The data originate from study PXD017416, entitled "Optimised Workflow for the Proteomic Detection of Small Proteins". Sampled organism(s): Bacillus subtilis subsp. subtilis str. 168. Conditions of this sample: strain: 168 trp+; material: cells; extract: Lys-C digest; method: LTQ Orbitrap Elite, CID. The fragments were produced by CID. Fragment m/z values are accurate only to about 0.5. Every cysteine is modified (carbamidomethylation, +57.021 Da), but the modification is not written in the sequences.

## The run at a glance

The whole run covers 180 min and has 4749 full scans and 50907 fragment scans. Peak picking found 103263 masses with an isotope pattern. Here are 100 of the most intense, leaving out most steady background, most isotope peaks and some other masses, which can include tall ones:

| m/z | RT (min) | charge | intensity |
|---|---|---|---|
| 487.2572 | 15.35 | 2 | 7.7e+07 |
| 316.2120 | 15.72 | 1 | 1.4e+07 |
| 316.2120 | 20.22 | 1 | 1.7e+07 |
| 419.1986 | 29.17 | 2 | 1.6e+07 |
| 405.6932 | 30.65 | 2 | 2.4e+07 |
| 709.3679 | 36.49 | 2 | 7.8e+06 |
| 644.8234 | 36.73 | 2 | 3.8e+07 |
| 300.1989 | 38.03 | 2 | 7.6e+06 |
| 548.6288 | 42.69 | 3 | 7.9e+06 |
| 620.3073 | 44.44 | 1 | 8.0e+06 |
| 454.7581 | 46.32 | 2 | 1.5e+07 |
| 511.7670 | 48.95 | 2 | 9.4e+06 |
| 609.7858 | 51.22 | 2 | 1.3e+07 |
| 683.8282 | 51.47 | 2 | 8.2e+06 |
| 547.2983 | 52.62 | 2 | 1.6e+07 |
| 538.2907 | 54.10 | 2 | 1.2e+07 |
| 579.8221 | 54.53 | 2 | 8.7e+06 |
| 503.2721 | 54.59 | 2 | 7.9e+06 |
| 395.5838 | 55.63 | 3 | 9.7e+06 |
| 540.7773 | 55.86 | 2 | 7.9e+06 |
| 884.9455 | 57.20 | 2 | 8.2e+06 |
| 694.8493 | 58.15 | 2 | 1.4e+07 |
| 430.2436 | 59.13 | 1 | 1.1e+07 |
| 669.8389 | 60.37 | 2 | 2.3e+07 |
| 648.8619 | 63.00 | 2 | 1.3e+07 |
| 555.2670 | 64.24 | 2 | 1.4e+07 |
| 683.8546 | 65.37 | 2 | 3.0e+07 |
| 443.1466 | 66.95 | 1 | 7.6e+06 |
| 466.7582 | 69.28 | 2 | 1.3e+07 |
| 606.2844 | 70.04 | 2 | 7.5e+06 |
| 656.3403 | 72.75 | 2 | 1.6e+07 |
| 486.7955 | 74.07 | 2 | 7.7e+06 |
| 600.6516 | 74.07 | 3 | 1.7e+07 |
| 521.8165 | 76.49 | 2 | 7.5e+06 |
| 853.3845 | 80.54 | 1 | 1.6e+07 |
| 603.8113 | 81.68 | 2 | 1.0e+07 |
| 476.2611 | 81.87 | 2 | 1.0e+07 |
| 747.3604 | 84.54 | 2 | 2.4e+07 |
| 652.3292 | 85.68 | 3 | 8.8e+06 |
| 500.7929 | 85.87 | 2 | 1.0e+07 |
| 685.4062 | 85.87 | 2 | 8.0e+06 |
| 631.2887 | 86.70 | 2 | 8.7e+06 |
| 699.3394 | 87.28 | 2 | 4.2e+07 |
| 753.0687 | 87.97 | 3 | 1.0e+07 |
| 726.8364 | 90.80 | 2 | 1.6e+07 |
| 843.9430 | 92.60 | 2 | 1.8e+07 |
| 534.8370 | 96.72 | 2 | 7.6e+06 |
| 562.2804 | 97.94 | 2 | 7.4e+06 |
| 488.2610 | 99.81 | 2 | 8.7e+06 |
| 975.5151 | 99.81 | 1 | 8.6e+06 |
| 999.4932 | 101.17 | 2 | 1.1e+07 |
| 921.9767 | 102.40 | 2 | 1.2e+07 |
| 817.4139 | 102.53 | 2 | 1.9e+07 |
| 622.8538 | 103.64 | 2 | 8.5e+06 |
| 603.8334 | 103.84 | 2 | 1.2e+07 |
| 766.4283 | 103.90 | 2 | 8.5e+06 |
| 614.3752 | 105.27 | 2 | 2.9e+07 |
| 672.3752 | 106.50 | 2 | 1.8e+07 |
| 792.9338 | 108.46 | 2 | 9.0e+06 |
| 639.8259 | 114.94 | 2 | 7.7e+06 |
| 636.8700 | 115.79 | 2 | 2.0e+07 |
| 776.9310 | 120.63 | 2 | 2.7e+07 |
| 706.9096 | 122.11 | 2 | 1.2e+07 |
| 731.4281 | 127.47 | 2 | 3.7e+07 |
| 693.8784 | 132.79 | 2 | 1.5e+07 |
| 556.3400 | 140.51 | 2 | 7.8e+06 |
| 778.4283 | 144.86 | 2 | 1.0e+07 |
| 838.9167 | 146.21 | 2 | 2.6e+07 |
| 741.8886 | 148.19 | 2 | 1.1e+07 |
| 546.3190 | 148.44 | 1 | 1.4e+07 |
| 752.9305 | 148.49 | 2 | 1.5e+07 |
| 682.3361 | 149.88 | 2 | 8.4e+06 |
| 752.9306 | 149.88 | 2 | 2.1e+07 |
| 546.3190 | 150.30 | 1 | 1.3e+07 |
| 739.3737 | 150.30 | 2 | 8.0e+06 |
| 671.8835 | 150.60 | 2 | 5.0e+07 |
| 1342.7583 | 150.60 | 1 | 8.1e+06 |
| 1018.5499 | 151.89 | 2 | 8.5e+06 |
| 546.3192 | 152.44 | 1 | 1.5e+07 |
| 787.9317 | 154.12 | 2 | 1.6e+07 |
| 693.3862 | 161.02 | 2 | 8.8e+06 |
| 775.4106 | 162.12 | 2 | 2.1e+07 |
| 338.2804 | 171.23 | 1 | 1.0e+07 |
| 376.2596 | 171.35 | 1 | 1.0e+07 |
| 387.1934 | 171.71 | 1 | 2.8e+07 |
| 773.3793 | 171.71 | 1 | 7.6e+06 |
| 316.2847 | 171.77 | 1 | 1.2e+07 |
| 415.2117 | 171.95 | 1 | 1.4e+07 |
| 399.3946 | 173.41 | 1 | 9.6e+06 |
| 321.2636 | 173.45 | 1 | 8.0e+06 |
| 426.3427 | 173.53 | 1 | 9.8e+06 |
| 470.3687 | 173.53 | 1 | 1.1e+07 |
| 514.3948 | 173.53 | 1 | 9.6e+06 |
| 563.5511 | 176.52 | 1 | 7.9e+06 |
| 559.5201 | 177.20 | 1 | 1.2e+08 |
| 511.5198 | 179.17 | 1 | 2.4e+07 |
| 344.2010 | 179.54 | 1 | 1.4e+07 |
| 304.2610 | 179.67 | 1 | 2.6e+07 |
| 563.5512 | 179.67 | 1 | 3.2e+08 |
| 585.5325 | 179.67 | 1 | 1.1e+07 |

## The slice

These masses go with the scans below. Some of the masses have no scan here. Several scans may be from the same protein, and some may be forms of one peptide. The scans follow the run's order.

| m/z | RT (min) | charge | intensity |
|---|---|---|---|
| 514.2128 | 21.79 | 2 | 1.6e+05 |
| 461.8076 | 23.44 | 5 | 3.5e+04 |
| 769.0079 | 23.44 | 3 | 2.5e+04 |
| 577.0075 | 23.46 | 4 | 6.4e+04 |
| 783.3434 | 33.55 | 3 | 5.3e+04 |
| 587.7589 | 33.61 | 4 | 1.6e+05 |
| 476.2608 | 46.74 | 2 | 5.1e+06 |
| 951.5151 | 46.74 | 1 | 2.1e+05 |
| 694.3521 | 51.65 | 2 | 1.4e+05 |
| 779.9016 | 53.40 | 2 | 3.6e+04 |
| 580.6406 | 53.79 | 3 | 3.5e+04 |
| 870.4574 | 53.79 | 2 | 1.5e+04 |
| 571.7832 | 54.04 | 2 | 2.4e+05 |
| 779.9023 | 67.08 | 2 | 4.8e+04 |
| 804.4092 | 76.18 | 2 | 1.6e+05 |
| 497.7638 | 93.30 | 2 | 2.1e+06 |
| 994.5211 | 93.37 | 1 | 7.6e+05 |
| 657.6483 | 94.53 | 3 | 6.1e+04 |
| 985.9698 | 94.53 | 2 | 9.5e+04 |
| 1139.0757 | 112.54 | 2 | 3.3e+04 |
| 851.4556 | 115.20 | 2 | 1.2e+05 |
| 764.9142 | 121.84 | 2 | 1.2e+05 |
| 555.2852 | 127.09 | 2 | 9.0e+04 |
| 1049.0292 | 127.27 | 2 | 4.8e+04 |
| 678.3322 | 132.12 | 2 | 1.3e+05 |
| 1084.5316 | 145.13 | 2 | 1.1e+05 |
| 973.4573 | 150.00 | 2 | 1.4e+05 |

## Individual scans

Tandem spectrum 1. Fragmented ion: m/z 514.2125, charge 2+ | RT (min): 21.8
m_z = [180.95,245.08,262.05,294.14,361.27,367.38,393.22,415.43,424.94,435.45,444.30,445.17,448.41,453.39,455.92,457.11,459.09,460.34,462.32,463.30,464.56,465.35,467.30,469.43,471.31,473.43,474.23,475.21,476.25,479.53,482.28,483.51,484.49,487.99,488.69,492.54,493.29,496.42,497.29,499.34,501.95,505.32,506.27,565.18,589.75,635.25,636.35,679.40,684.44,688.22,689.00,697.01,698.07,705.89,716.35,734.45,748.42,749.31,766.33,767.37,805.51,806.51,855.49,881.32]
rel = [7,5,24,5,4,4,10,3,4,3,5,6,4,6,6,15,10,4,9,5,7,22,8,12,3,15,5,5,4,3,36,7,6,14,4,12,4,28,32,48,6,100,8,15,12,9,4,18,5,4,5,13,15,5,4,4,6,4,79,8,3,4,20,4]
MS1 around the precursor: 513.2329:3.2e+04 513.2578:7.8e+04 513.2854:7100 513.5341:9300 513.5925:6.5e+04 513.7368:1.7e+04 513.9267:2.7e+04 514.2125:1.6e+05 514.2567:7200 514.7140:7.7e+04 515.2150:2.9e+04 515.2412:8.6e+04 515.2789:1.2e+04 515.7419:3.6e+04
Fragment ions: 294.14: y2 +M(ox)K, 393.22: y3 +V, 565.18: y5 +GD, 679.40: y6 +N, 766.33: y7 +S, 457.11: y8(2+) +M(ox), 262.05: b2 +NM(ox), 635.25: b6, 881.32: b8 +VM(ox), 748.42: y7-H2O, 245.08: b2-NH3, 445.17: b4-H2O, 716.35: b7-H2O, 505.32: parent-H2O(2+), 636.35: b6 M+1, 767.37: y7 M+1
Match: NM(ox)SNGDVM(ox)K (99%)

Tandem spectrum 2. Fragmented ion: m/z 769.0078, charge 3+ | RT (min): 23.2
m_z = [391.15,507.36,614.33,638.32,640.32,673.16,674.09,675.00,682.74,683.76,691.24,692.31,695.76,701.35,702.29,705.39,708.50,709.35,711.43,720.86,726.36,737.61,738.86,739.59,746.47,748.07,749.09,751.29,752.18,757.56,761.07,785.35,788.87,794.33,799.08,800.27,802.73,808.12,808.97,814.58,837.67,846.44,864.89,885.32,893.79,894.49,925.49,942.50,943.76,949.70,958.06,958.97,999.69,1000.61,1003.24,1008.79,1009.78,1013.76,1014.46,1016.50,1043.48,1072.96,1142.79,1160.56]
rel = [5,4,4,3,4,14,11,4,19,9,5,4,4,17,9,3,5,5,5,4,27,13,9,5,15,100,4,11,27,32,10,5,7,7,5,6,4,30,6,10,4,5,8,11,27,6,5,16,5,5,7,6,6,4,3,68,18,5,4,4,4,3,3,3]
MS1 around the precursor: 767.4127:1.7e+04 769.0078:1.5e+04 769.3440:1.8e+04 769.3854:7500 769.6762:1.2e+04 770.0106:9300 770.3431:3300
Fragment ions: 614.33: y6, 701.35: y7 +S, 814.58: y8 +L, 885.32: y9 +A, 942.50: y10 +G, 507.36: y11(2+) +A, 640.32: y13(2+) +HE, 808.12: y16(2+) +PHT, 864.89: y17(2+) +N, 893.79: y18(2+) +G, 958.06: y19(2+) +E, 1008.79: y20(2+) +T, 1072.96: y21(2+) +E, 391.15: b3 +CET, 691.24: b6 +EGN, 682.74: b12(2+), 746.47: b14(2+) +GA, 846.44: b16(2+) +LS, 737.61: b14-H2O(2+), 702.29: y7 M+1
Match: CETEGNPHTHEAGALSMAHAGK (99%)

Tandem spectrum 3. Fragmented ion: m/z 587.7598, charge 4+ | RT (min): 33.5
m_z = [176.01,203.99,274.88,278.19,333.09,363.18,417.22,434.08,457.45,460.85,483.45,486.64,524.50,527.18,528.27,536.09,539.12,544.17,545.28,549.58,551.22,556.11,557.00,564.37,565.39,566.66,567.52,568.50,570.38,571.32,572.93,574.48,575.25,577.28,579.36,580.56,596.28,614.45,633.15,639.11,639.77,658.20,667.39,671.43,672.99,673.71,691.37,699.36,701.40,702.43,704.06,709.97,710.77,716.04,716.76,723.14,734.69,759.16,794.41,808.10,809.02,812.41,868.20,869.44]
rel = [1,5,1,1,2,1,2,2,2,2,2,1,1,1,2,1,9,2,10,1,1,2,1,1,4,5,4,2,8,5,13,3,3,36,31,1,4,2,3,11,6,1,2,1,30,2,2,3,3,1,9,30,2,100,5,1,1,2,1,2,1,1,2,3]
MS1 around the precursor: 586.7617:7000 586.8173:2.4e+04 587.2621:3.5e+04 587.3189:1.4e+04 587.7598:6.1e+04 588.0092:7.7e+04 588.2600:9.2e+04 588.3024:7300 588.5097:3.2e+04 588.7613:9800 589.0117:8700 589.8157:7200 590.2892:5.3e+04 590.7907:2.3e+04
Compared with scan 2, this peptide measures about 43.01 Da heavier. Shared peaks include that scan's y7 and y16(2+). Moved by the same mass, divided by the ion's charge: scan 2's b12(2+) to 704.06.
Fragment ions: 701.40: y7, 808.10: y16(2+), 539.12: y16(3+), 577.28: y17(3+) +N, 639.11: y19(3+) +EG, 672.99: y20(3+) +T, 704.06: b12(2+), 579.36: b16(3+), 545.28: b4-H2O, 572.93: b16-H2O(3+), 716.04: y21(3+) or b20(3+), 702.43: y7 M+1
Match: (carb)-CETEGNPHTHEAGALSMAHAGK (85%)

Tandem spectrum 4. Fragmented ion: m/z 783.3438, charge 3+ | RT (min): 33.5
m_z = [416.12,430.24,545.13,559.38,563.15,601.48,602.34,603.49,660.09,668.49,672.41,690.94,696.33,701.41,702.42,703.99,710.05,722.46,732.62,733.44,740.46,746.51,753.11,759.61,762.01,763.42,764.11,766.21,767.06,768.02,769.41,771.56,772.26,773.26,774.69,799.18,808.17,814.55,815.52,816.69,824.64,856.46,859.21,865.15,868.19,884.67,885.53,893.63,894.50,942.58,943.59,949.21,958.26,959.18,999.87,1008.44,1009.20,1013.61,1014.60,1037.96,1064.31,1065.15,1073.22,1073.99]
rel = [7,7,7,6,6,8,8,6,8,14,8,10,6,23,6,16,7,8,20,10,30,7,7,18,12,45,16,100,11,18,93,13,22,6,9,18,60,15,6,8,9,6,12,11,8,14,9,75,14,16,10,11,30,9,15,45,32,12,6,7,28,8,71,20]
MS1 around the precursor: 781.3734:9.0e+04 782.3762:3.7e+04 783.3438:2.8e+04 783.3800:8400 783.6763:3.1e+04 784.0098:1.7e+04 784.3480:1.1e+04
The same neutral mass as scan 3, at another charge and at about the same time. Shared peaks include that scan's b12(2+), y7 and y16(2+).
Fragment ions: 701.41: y7, 814.55: y8 +L, 942.58: y10 +GA, 1013.61: y11 +A, 690.94: y14(2+) +THE, 808.17: y16(2+) +PH, 865.15: y17(2+) +N, 893.63: y18(2+) +G, 958.26: y19(2+) +E, 1008.44: y20(2+) +T, 563.15: b4, 668.49: b11(2+), 703.99: b12(2+) +A, 732.62: b13(2+) +G, 768.02: b14(2+) +A, 824.64: b15(2+) +L, 868.19: b16(2+) +S, 602.34: b5-H2O, 1073.22: y21(2+) or b20(2+), 702.42: y7 M+1, 815.52: y8 M+1, 943.59: y10 M+1, 1014.60: y11 M+1
Match: (carb)-CETEGNPHTHEAGALSMAHAGK (70%)

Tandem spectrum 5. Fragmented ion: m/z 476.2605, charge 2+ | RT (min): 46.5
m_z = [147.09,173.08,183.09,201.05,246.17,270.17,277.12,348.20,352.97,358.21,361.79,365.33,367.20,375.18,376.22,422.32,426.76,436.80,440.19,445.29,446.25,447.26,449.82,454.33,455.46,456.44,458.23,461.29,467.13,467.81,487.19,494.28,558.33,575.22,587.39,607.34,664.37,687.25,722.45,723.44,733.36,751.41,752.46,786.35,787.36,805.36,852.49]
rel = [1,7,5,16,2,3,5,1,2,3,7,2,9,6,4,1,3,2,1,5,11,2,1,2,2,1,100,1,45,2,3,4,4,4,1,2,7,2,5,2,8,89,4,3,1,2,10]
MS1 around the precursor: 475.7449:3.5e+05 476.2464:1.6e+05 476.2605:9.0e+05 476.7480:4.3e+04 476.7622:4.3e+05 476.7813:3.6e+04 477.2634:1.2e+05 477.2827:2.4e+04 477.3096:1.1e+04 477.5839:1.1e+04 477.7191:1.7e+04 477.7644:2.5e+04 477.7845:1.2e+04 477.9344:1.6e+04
Fragment ions: 147.09: y1 +K, 365.33: y3 +FA, 494.28: y4 +E, 664.37: y6 +GL, 751.41: y7 +S, 852.49: y8 +T, 426.76: y8(2+), 201.05: b2 +VT, 458.23: b5 +SGL, 733.36: y7-H2O, 367.20: y7-H2O(2+), 183.09: b2-H2O, 270.17: b3-H2O, 173.08: a2, 467.13: parent-H2O(2+), 752.46: y7 M+1
Match: VTSGLEFAK (99%)

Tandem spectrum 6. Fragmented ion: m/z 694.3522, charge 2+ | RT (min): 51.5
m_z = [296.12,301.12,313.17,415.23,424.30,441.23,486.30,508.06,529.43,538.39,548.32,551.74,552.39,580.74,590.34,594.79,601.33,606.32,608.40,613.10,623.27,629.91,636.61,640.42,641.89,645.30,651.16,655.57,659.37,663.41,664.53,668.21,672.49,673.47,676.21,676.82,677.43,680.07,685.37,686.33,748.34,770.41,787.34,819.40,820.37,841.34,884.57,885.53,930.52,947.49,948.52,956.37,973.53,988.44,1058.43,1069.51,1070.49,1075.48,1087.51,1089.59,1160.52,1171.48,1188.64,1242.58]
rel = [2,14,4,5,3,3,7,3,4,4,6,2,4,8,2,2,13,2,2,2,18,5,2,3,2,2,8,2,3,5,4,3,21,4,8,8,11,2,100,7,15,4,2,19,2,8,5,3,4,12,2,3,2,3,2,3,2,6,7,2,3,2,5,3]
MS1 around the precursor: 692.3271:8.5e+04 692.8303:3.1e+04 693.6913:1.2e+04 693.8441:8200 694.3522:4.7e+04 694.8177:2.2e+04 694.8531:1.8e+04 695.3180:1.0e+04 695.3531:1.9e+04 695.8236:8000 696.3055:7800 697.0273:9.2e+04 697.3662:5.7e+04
Fragment ions: 301.12: y3 +PGK, 415.23: y4 +N, 486.30: y5 +A, 601.33: y6 +D, 748.34: y7 +F, 819.40: y8 +A, 947.49: y9 +Q, 1075.48: y10 +Q, 538.39: y10(2+), 1188.64: y11 +L, 594.79: y11(2+), 313.17: b3 +QAL, 441.23: b4 +Q, 640.42: b6 +QA, 787.34: b7 +F, 973.53: b9 +DA, 1087.51: b10 +N, 930.52: y9-NH3, 1058.43: y10-NH3, 1242.58: y12-NH3, 296.12: b3-NH3, 424.30: b4-NH3, 552.39: b5-NH3, 623.27: b6-NH3, 770.41: b7-NH3, 956.37: b9-NH3, 1069.51: b10-H2O, 685.37: parent-H2O(2+), 820.37: y8 M+1, 948.52: y9 M+1
Match: QALQQAFDANPGK (99%)

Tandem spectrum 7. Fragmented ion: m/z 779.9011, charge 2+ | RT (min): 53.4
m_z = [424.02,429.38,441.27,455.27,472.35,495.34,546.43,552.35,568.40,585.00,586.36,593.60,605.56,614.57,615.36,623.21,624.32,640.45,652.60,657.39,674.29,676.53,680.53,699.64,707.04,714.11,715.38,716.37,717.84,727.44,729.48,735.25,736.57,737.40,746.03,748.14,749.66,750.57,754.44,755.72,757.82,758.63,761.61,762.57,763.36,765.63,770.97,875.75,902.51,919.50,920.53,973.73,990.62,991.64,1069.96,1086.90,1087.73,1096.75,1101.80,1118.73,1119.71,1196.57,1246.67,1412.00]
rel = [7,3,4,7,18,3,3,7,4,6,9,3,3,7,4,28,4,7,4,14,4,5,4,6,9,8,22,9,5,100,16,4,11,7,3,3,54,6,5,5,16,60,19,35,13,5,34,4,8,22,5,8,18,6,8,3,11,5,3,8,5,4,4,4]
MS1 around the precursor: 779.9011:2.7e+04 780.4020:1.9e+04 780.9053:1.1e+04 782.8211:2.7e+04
Relative to scan 6, the neutral mass is about 171.10 Da heavier. Shared peaks include scan 6's b4 and b10. Moved by the same mass: scan 6's y3 to 472.35 (y4 here), y4 to 586.36 (y5 here), y5 to 657.39 (y6 here), y7 to 919.50 (y8 here), y8 to 990.62 (y9 here).
Fragment ions: 472.35: y4, 586.36: y5 +N, 657.39: y6 +A, 919.50: y8 +FD, 990.62: y9 +A, 1118.73: y10 +Q, 1246.67: y11 +Q, 680.53: y12(2+) +L, 441.27: b4, 902.51: b8, 1087.73: b10 +AN, 455.27: y4-NH3, 568.40: y5-H2O, 754.44: y7-H2O, 552.35: b5-NH3, 707.04: b13(2+) or y13-H2O(2+), 770.97: parent-H2O(2+), 920.53: y8 M+1, 991.64: y9 M+1, 1119.71: y10 M+1
Match: QALQQAFDANPGK(carb)K (75%) / QALQQAFDANPGKK(carb) (10%)

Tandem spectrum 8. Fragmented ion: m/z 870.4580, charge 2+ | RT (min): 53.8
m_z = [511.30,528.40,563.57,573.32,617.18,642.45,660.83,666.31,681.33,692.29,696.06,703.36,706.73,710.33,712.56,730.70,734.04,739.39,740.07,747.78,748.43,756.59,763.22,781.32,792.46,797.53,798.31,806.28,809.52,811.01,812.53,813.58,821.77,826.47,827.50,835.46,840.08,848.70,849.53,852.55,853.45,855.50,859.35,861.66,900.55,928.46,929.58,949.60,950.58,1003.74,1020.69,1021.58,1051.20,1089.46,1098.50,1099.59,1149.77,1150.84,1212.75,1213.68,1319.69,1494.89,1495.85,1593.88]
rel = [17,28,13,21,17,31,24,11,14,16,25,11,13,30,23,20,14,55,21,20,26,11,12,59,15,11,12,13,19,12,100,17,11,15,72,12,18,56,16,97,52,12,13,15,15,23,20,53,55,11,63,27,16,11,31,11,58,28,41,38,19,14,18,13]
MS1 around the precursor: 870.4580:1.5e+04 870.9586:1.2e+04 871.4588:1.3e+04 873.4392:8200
Fragment ions: 528.40: y5, 642.45: y6 +N, 812.53: y8 +GL, 949.60: y9 +H, 1020.69: y10 +A, 1149.77: y11 +E, 1319.69: y13 +GI, 696.06: y14(2+) +A, 739.39: y15(2+) +S, 928.46: b9, 1098.50: b11 +GL, 1212.75: b12 +N, 1494.89: b15 +PNA, 1593.88: b16 +V, 573.32: b6-H2O, 692.29: a7, 861.66: parent-H2O(2+), 813.58: y8 M+1, 1021.58: y10 M+1, 1099.59: b11 M+1, 1150.84: y11 M+1, 1213.68: b12 M+1
Match: VYSAGIEAHGLNPNAVK (99%)

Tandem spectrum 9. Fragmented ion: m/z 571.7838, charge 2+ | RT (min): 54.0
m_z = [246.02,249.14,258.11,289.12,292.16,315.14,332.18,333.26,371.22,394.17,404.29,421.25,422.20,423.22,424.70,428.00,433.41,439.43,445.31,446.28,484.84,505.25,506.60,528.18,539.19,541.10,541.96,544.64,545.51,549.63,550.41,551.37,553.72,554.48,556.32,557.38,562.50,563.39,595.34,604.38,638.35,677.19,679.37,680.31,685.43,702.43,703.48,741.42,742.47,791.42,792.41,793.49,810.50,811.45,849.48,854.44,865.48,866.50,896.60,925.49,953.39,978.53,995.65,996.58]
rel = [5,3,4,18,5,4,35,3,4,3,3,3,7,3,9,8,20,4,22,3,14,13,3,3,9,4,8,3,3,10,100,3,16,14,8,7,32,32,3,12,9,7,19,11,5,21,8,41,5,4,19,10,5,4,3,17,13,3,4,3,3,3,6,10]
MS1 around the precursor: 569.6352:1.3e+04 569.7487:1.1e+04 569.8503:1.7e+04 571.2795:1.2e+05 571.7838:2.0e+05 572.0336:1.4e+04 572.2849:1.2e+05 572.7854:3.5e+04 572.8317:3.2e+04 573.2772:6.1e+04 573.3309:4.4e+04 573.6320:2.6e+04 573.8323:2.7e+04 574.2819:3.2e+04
Fragment ions: 404.29: y4, 505.25: y5 +T, 604.38: y6 +V, 741.42: y7 +H, 371.22: y7(2+), 484.84: y9(2+) +NI, 539.19: b4, 638.35: b5 +V, 925.49: b8 +TDA, 996.58: b9 +A, 978.53: b9-H2O, 289.12: b2 or y3, 854.44: b7 or y8, 562.50: parent-H2O(2+), 742.47: y7 M+1
Match: (carb)-MNIHVTDAAK (75%)

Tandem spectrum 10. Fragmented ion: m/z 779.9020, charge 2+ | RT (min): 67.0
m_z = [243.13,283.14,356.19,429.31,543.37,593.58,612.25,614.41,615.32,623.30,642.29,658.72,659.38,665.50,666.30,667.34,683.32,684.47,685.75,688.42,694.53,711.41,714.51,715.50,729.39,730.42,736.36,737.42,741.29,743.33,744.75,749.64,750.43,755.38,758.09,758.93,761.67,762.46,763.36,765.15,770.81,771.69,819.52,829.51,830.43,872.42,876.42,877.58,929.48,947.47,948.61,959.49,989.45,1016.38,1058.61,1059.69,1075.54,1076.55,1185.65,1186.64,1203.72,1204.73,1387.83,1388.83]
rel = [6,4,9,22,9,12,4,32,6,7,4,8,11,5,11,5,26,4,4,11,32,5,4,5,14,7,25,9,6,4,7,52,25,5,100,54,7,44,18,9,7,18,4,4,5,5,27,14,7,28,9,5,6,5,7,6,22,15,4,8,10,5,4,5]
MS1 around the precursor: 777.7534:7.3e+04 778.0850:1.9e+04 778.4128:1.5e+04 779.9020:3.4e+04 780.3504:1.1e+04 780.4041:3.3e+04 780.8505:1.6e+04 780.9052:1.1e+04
Fragment ions: 429.31: y4, 543.37: y5 +N, 614.41: y6 +A, 729.39: y7 +D, 876.42: y8 +F, 947.47: y9 +A, 1075.54: y10 +Q, 1203.72: y11 +Q, 658.72: y12(2+) +L, 1387.83: y13 +A, 694.53: y13(2+), 243.13: b2 +(carb)-QA, 356.19: b3 +L, 612.25: b5 +QQ, 683.32: b6 +A, 830.43: b7 +F, 1016.38: b9 +DA, 711.41: y7-H2O, 929.48: y9-H2O, 1058.61: y10-NH3, 1185.65: y11-H2O, 1186.64: y11-NH3, 666.30: b6-NH3, 770.81: parent-H2O(2+), 615.32: y6 M+1, 667.34: b6-NH3 M+1, 684.47: b6 M+1, 730.42: y7 M+1, 877.58: y8 M+1, 948.61: y9 M+1, 1076.55: y10 M+1, 1204.73: y11 M+1
Match: (carb)-QALQQAFDANPGKK (90%)

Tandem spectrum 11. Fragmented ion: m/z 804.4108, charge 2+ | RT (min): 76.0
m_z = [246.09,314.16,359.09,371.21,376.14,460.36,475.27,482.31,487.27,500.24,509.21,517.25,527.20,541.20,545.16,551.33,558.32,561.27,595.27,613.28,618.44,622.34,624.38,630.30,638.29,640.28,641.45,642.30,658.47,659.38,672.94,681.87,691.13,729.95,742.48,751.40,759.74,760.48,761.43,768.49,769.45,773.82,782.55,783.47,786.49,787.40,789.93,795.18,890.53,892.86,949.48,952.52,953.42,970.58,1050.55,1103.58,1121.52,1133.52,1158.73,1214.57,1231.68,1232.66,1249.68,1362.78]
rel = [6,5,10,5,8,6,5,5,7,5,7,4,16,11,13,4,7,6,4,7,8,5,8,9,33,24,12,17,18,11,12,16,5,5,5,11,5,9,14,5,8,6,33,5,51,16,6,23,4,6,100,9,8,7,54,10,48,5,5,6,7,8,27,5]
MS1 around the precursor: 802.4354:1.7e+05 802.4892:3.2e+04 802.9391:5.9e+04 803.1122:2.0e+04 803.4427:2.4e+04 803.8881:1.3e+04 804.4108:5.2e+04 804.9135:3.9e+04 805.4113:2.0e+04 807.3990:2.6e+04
Fragment ions: 376.14: y3 +NDK, 475.27: y4 +V, 638.29: y5 +Y, 751.40: y6 +I, 949.48: y8 +PT, 1050.55: y9 +T, 1121.52: y10 +A, 561.27: y10(2+), 1249.68: y11 +Q, 1362.78: y12 +I, 681.87: y12(2+), 246.09: b2 +MN, 359.09: b3 +I, 487.27: b4 +Q, 558.32: b5 +A, 970.58: b9, 1133.52: b10 +Y, 1103.58: y10-H2O, 1231.68: y11-H2O, 672.94: y12-H2O(2+), 541.20: b5-NH3, 642.30: b6-NH3, 952.52: b9-H2O, 1214.57: b11-H2O, 795.18: parent-H2O(2+)
Match: MNIQATPTIYVNDK (99%)

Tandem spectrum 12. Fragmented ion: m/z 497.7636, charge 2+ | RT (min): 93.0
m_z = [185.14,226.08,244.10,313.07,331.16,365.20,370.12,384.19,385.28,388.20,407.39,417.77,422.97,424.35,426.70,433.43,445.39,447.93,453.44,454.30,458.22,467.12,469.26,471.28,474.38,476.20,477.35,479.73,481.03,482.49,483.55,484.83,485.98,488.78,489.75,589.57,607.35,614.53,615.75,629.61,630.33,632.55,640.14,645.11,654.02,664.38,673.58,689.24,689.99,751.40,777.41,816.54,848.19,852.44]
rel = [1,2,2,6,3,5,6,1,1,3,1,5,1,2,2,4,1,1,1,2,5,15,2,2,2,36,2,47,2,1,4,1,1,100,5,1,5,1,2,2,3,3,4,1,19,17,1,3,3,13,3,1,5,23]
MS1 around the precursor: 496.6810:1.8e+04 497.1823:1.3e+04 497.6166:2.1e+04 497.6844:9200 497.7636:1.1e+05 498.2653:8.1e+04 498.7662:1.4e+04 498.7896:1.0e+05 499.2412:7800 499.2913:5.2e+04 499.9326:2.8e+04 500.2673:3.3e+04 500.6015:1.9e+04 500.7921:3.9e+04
Compared with scan 5, the neutral mass is about 43.01 Da heavier. Shared peaks include scan 5's y3, y6, y7, y8 and y8(2+).
Fragment ions: 365.20: y3 +FAK, 607.35: y5 +LE, 664.38: y6 +G, 751.40: y7 +S, 852.44: y8 +T, 426.70: y8(2+), 331.16: b3 +(carb)-VTS, 388.20: b4 +G, 630.33: b6 +LE, 777.41: b7 +F, 226.08: b2-H2O, 313.07: b3-H2O, 370.12: b4-H2O, 488.78: parent-H2O(2+)
Match: (carb)-VTSGLEFAK (90%)

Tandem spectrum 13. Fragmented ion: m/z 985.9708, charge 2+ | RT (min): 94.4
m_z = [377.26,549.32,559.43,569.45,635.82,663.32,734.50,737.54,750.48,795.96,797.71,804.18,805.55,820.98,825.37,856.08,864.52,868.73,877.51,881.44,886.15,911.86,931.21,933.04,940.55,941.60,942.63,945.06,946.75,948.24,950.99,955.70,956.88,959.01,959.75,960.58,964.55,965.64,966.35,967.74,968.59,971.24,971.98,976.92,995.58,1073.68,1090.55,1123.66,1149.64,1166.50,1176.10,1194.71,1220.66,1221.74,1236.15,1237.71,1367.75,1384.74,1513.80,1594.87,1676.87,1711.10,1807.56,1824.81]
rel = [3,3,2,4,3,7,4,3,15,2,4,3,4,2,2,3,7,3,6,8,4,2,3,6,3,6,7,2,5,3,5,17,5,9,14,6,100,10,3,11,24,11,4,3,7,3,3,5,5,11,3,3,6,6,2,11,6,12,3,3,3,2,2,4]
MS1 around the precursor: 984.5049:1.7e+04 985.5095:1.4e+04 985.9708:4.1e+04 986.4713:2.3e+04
Relative to scan 5, this peptide measures about 1019.42 Da heavier. Shifted by that mass: that scan's y1 to 1166.50 (y10 here), y3 to 1384.74 (y12 here), y4 to 1513.80 (y13 here).
Fragment ions: 377.26: y3 +VMK, 549.32: y5 +GD, 663.32: y6 +N, 750.48: y7 +S, 881.44: y8 +M, 995.58: y9 +N, 1166.50: y10 +K(carb), 1237.71: y11 +A, 1384.74: y12 +F, 1513.80: y13 +E, 886.15: y16(2+) +SGL, 734.50: b7, 805.55: b8 +A, 1090.55: b10 +K(carb)N, 1221.74: b11 +M, 1594.87: b15, 1824.81: b17 +VM, 864.52: y8-NH3, 1149.64: y10-NH3, 1220.66: y11-NH3, 1367.75: y12-NH3, 569.45: b6-H2O, 1073.68: b10-NH3, 1676.87: b16-NH3, 559.43: a6
Match: VTSGLEFAK(carb)NMSNGDVMK (90%)

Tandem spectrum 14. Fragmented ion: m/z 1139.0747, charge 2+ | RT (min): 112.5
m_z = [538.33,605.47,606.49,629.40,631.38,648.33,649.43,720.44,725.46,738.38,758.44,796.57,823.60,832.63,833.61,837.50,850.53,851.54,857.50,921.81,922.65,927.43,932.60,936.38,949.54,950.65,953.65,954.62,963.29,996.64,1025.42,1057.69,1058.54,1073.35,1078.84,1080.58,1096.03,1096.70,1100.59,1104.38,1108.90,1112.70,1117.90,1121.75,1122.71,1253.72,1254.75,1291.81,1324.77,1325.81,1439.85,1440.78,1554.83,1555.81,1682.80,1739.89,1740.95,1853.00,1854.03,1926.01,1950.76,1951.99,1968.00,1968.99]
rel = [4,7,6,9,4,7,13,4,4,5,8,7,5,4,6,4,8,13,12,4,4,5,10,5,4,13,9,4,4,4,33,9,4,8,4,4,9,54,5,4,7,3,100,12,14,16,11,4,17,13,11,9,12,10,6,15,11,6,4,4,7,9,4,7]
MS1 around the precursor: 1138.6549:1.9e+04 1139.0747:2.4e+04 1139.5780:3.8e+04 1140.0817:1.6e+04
Fragment ions: 629.40: y5, 758.44: y6 +E, 857.50: y7 +V, 1057.69: y9 +TV, 1253.72: y11 +PV, 1324.77: y12 +A, 1439.85: y13 +D, 720.44: y13(2+), 1554.83: y14 +D, 1682.80: y15 +K, 1739.89: y16 +G, 1951.99: y18 +VL, 1025.42: y19(2+) +P, 538.33: b5, 953.65: b9, 1121.75: b11 +AP, 1968.00: b19, 936.38: b9-NH3, 996.64: a10, 954.62: b9 M+1, 1058.54: y9 M+1, 1254.75: y11 M+1, 1325.81: y12 M+1, 1440.78: y13 M+1, 1555.81: y14 M+1, 1740.95: y16 M+1
Match: (carb)-GQPVLGKDDAPVTVVEFGDYK (85%)

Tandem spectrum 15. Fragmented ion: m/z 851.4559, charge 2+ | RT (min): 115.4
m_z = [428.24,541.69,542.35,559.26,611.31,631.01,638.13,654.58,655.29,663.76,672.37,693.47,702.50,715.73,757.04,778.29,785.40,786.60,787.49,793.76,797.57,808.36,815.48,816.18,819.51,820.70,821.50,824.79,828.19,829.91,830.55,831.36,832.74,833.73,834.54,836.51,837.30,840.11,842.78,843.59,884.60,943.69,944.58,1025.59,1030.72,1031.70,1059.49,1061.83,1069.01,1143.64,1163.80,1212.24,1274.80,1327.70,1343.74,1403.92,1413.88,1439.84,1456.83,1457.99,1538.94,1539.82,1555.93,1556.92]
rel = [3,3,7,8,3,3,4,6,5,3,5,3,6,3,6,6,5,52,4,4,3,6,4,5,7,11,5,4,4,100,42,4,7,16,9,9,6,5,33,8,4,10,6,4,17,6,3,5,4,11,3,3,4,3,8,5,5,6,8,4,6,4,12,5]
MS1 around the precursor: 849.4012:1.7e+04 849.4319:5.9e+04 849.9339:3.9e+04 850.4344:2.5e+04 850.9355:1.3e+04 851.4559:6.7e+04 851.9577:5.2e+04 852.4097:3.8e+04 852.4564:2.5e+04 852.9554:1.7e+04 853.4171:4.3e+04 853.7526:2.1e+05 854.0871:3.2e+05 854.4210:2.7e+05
Fragment ions: 943.69: y8, 1030.72: y9 +S, 1274.80: y11 +ML, 638.13: y11(2+), 1403.92: y12 +E, 702.50: y12(2+), 786.60: y14(2+) +PA, 428.24: b4, 559.26: b5 +M, 672.37: b6 +L, 1143.64: b10, 1343.74: b12 +SI, 1456.83: b13 +L, 1555.93: b14 +V, 1439.84: b13-NH3, 1538.94: b14-NH3, 842.78: parent-H2O(2+), 944.58: y8 M+1, 1031.70: y9 M+1, 1457.99: b13 M+1, 1539.82: b14-NH3 M+1, 1556.92: b14 M+1
Match: (carb)-SPAEMLSPRMSILVK (85%)

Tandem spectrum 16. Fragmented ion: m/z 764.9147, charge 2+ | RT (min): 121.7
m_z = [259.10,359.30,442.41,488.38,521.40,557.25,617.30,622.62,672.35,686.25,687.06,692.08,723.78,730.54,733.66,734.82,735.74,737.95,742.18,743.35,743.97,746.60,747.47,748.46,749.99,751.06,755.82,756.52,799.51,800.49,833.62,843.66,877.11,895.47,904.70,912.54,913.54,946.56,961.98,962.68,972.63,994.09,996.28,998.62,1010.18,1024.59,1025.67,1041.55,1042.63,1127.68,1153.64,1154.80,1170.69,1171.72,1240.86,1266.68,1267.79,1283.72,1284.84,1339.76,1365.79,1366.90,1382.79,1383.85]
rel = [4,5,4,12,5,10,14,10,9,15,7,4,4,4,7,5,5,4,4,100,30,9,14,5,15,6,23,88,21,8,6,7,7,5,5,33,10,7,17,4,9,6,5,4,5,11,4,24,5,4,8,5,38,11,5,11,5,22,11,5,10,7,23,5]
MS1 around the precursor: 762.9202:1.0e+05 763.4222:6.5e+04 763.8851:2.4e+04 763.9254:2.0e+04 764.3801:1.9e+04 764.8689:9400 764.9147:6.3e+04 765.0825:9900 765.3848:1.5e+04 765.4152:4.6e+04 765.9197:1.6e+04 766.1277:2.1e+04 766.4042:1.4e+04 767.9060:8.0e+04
Fragment ions: 359.30: y3 +LVK, 488.38: y4 +E, 617.30: y5 +E, 730.54: y6 +I, 843.66: y7 +L, 972.63: y8 +E, 622.62: y10(2+) +RD, 442.41: b3 +(carb)-LER, 557.25: b4 +D, 686.25: b5 +E, 799.51: b6 +L, 912.54: b7 +I, 1041.55: b8 +E, 1170.69: b9 +E, 1283.72: b10 +L, 1382.79: b11 +V, 895.47: b7-NH3, 1024.59: b8-NH3, 1153.64: b9-NH3, 1266.68: b10-NH3, 1365.79: b11-NH3, 755.82: parent-H2O(2+), 800.49: b6 M+1, 913.54: b7 M+1, 1025.67: b8-NH3 M+1, 1042.63: b8 M+1, 1154.80: b9-NH3 M+1, 1171.72: b9 M+1, 1267.79: b10-NH3 M+1, 1284.84: b10 M+1, 1366.90: b11-NH3 M+1, 1383.85: b11 M+1
Match: (carb)-LERDELIEELVK (85%)

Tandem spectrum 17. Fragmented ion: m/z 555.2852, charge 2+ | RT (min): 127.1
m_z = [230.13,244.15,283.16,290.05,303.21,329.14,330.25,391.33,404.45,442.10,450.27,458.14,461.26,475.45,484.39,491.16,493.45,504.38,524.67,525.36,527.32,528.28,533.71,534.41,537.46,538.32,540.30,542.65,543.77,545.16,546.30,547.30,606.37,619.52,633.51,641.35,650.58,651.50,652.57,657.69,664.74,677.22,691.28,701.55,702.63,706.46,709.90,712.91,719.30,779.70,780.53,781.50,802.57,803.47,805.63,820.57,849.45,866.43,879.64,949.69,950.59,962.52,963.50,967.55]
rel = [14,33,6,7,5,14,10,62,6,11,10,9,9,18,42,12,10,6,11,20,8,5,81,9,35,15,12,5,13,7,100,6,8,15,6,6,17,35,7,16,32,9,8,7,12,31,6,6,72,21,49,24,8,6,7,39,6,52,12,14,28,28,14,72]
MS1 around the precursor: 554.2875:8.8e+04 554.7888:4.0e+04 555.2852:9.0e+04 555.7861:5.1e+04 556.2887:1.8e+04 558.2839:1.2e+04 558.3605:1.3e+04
Fragment ions: 244.15: y2 +PK, 391.33: y3 +F, 504.38: y4 +I, 619.52: y5 +D, 706.46: y6 +S, 820.57: y7 +N, 967.55: y8 +F, 484.39: y8(2+), 290.05: b2 +(carb)-VF, 404.45: b3 +N, 491.16: b4 +S, 606.37: b5 +D, 719.30: b6 +I, 866.43: b7 +F, 802.57: y7-H2O, 950.59: y8-NH3, 701.55: b6-H2O, 849.45: b7-NH3, 546.30: parent-H2O(2+)
Match: (carb)-VFNSDIFPK (80%)

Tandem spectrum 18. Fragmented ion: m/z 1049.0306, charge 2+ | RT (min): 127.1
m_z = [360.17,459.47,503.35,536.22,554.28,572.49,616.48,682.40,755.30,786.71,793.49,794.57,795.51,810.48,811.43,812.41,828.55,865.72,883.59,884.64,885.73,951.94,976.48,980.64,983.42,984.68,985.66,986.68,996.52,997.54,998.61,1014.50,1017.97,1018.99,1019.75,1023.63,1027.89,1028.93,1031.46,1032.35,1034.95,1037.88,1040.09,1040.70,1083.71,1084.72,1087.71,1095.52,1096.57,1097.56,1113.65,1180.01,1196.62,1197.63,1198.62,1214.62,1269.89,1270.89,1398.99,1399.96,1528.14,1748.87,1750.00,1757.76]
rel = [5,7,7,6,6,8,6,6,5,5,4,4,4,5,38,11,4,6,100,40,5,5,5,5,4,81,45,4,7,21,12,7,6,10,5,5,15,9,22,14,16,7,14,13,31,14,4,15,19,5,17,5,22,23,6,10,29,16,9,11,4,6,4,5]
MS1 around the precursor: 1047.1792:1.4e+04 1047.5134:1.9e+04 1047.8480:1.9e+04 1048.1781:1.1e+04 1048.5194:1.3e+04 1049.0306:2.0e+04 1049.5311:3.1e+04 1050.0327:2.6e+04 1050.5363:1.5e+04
Fragment ions: 503.35: y5, 616.48: y6 +L, 786.71: y8 +GL, 883.59: y9 +P, 984.68: y10 +T, 1083.71: y11 +V, 1269.89: y12 +W, 1398.99: y13 +E, 1014.50: b8, 1113.65: b9 +V, 1214.62: b10 +T, 865.72: y9-H2O, 554.28: b5-NH3, 682.40: b6-NH3, 810.48: b7-H2O, 811.43: b7-NH3, 996.52: b8-H2O, 997.54: b8-NH3, 1095.52: b9-H2O, 1096.57: b9-NH3, 1196.62: b10-H2O, 1197.63: b10-NH3, 1748.87: b16-H2O, 1040.09: parent-H2O(2+), 812.41: b7-NH3 M+1, 884.64: y9 M+1, 985.66: y10 M+1, 998.61: b8-NH3 M+1, 1084.72: y11 M+1, 1097.56: b9-NH3 M+1, 1198.62: b10-NH3 M+1, 1270.89: y12 M+1
Match: QPDTEQEWVTPGLLGDLAK (90%)

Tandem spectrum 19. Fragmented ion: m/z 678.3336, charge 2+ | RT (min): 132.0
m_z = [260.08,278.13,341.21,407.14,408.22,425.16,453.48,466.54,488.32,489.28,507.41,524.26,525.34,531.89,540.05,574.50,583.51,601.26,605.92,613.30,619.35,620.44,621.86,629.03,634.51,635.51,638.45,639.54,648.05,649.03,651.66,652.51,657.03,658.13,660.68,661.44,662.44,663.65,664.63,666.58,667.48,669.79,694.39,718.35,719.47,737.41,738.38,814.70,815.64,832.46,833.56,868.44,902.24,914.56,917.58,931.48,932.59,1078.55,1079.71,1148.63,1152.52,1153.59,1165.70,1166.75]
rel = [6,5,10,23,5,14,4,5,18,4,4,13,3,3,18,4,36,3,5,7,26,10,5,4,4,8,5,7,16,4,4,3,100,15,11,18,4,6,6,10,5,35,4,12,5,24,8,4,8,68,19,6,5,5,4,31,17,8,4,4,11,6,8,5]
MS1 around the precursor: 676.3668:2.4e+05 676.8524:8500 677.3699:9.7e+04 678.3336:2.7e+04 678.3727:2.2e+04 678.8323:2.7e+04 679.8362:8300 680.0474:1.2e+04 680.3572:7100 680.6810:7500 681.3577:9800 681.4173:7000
Fragment ions: 341.21: y3 +HGK, 488.32: y4 +F, 619.35: y5 +M, 718.35: y6 +V, 832.46: y7 +N, 931.48: y8 +V, 1078.55: y9 +F, 540.05: y9(2+), 1165.70: y10 +S, 583.51: y10(2+), 278.13: b2 +(carb)-FS, 425.16: b3 +F, 524.26: b4 +V, 638.45: b5 +N, 737.41: b6 +V, 868.44: b7 +M, 1152.52: b9 +FH, 601.26: y5-H2O, 914.56: y8-NH3, 1148.63: y10-NH3, 260.08: b2-H2O, 407.14: b3-H2O, 408.22: b3-H2O M+1, 489.28: y4 M+1, 525.34: b4 M+1, 620.44: y5 M+1, 738.38: b6 M+1, 833.56: y7 M+1, 932.59: y8 M+1, 1079.71: y9 M+1, 1153.59: b9 M+1, 1166.75: y10 M+1
Match: (carb)-FSFVNVMFHGK (85%)

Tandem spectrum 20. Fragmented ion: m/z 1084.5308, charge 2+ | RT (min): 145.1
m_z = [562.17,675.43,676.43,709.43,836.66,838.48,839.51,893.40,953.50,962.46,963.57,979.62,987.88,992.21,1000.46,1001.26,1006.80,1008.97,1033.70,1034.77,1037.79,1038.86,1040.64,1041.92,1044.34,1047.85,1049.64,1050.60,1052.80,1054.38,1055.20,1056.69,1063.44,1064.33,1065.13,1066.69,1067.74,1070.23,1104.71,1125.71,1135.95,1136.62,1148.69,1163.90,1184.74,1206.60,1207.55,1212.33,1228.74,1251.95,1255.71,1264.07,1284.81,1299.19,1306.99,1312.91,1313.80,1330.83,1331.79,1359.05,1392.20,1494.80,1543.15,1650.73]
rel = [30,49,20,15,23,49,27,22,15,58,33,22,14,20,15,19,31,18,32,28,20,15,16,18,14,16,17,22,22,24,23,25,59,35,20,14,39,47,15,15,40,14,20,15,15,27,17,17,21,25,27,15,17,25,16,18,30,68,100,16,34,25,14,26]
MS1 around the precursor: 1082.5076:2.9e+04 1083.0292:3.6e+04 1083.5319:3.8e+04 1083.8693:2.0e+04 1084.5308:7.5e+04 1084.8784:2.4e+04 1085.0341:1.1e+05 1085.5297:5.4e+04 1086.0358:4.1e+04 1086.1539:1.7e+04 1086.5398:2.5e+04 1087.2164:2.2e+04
Fragment ions: 962.46: y9, 1033.70: y10 +A, 1104.71: y11 +A, 1330.83: y13 +PE, 1006.80: y18(2+), 562.17: b4, 675.43: b5 +L, 838.48: b6 +Y, 1206.60: b10, 676.43: b5 M+1, 839.51: b6 M+1, 963.57: y9 M+1, 1207.55: b10 M+1
Match: (carb)-IEFELYPEAAPGTVANFEK (40%)

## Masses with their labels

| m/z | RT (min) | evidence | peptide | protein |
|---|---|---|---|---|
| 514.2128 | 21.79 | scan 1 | NM(ox)SNGDVM(ox)K | ppiB |
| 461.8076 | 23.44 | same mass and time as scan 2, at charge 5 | CETEGNPHTHEAGALSMAHAGK | ppiB |
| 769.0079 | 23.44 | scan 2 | CETEGNPHTHEAGALSMAHAGK | ppiB |
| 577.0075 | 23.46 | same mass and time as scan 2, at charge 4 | CETEGNPHTHEAGALSMAHAGK | ppiB |
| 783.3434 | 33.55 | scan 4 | (carb)-CETEGNPHTHEAGALSMAHAGK (uncertain) | ppiB, if the peptide is right |
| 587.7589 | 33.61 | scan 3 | (carb)-CETEGNPHTHEAGALSMAHAGK | ppiB |
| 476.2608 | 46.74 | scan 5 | VTSGLEFAK | ppiB |
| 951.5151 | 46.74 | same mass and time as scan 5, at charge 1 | VTSGLEFAK | ppiB |
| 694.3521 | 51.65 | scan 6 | QALQQAFDANPGK | yqkB |
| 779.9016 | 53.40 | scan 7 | QALQQAFDANPGK(carb)K (uncertain) | yqkB, if the peptide is right |
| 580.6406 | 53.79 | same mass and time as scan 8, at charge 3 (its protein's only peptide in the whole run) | VYSAGIEAHGLNPNAVK | arsC (rests on one peptide) |
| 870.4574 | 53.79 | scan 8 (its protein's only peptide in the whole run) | VYSAGIEAHGLNPNAVK | arsC (rests on one peptide) |
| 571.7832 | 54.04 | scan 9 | (carb)-MNIHVTDAAK (uncertain) | yqkB, if the peptide is right |
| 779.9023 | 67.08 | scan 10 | (carb)-QALQQAFDANPGKK | yqkB |
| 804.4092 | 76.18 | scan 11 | MNIQATPTIYVNDK | bdbD |
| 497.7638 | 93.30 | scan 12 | (carb)-VTSGLEFAK | ppiB |
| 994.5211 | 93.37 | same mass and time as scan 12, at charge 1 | (carb)-VTSGLEFAK | ppiB |
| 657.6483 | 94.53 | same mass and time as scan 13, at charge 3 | VTSGLEFAK(carb)NMSNGDVMK | ppiB |
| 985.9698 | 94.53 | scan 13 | VTSGLEFAK(carb)NMSNGDVMK | ppiB |
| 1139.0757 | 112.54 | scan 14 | (carb)-GQPVLGKDDAPVTVVEFGDYK | bdbD |
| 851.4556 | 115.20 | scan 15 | (carb)-SPAEMLSPRMSILVK | yqkB |
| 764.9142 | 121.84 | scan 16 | (carb)-LERDELIEELVK | yrzL |
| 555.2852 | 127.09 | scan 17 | (carb)-VFNSDIFPK (uncertain) | bdbD, if the peptide is right |
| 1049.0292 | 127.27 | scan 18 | QPDTEQEWVTPGLLGDLAK | bdbD |
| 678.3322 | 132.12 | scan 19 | (carb)-FSFVNVMFHGK | bdbD |
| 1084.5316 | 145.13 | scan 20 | (carb)-IEFELYPEAAPGTVANFEK (only a guess) | ppiB, if the peptide is right |
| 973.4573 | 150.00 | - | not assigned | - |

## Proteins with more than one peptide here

- Scans 1, 2, 3, 5, 12 and 13: 4 peptides of Peptidyl-prolyl cis-trans isomerase B (ppiB, P35137). These scans cover residues 72-93 and 120-137 of its 143 residues. Scans 4 and 20 may belong here too.
- Scans 6, 10 and 15: 3 peptides of Uncharacterized protein YqkB (yqkB, P54565). These scans cover residues 11-24 and 93-107 of its 107 residues. Scans 7 and 9 may belong here too.
- Scans 11, 14, 18 and 19: 4 peptides of Disulfide bond formation protein D (bdbD, O32218). These scans cover residues 48-68, 95-105, 136-154 and 187-200 of its 222 residues. Scan 17 may belong here too.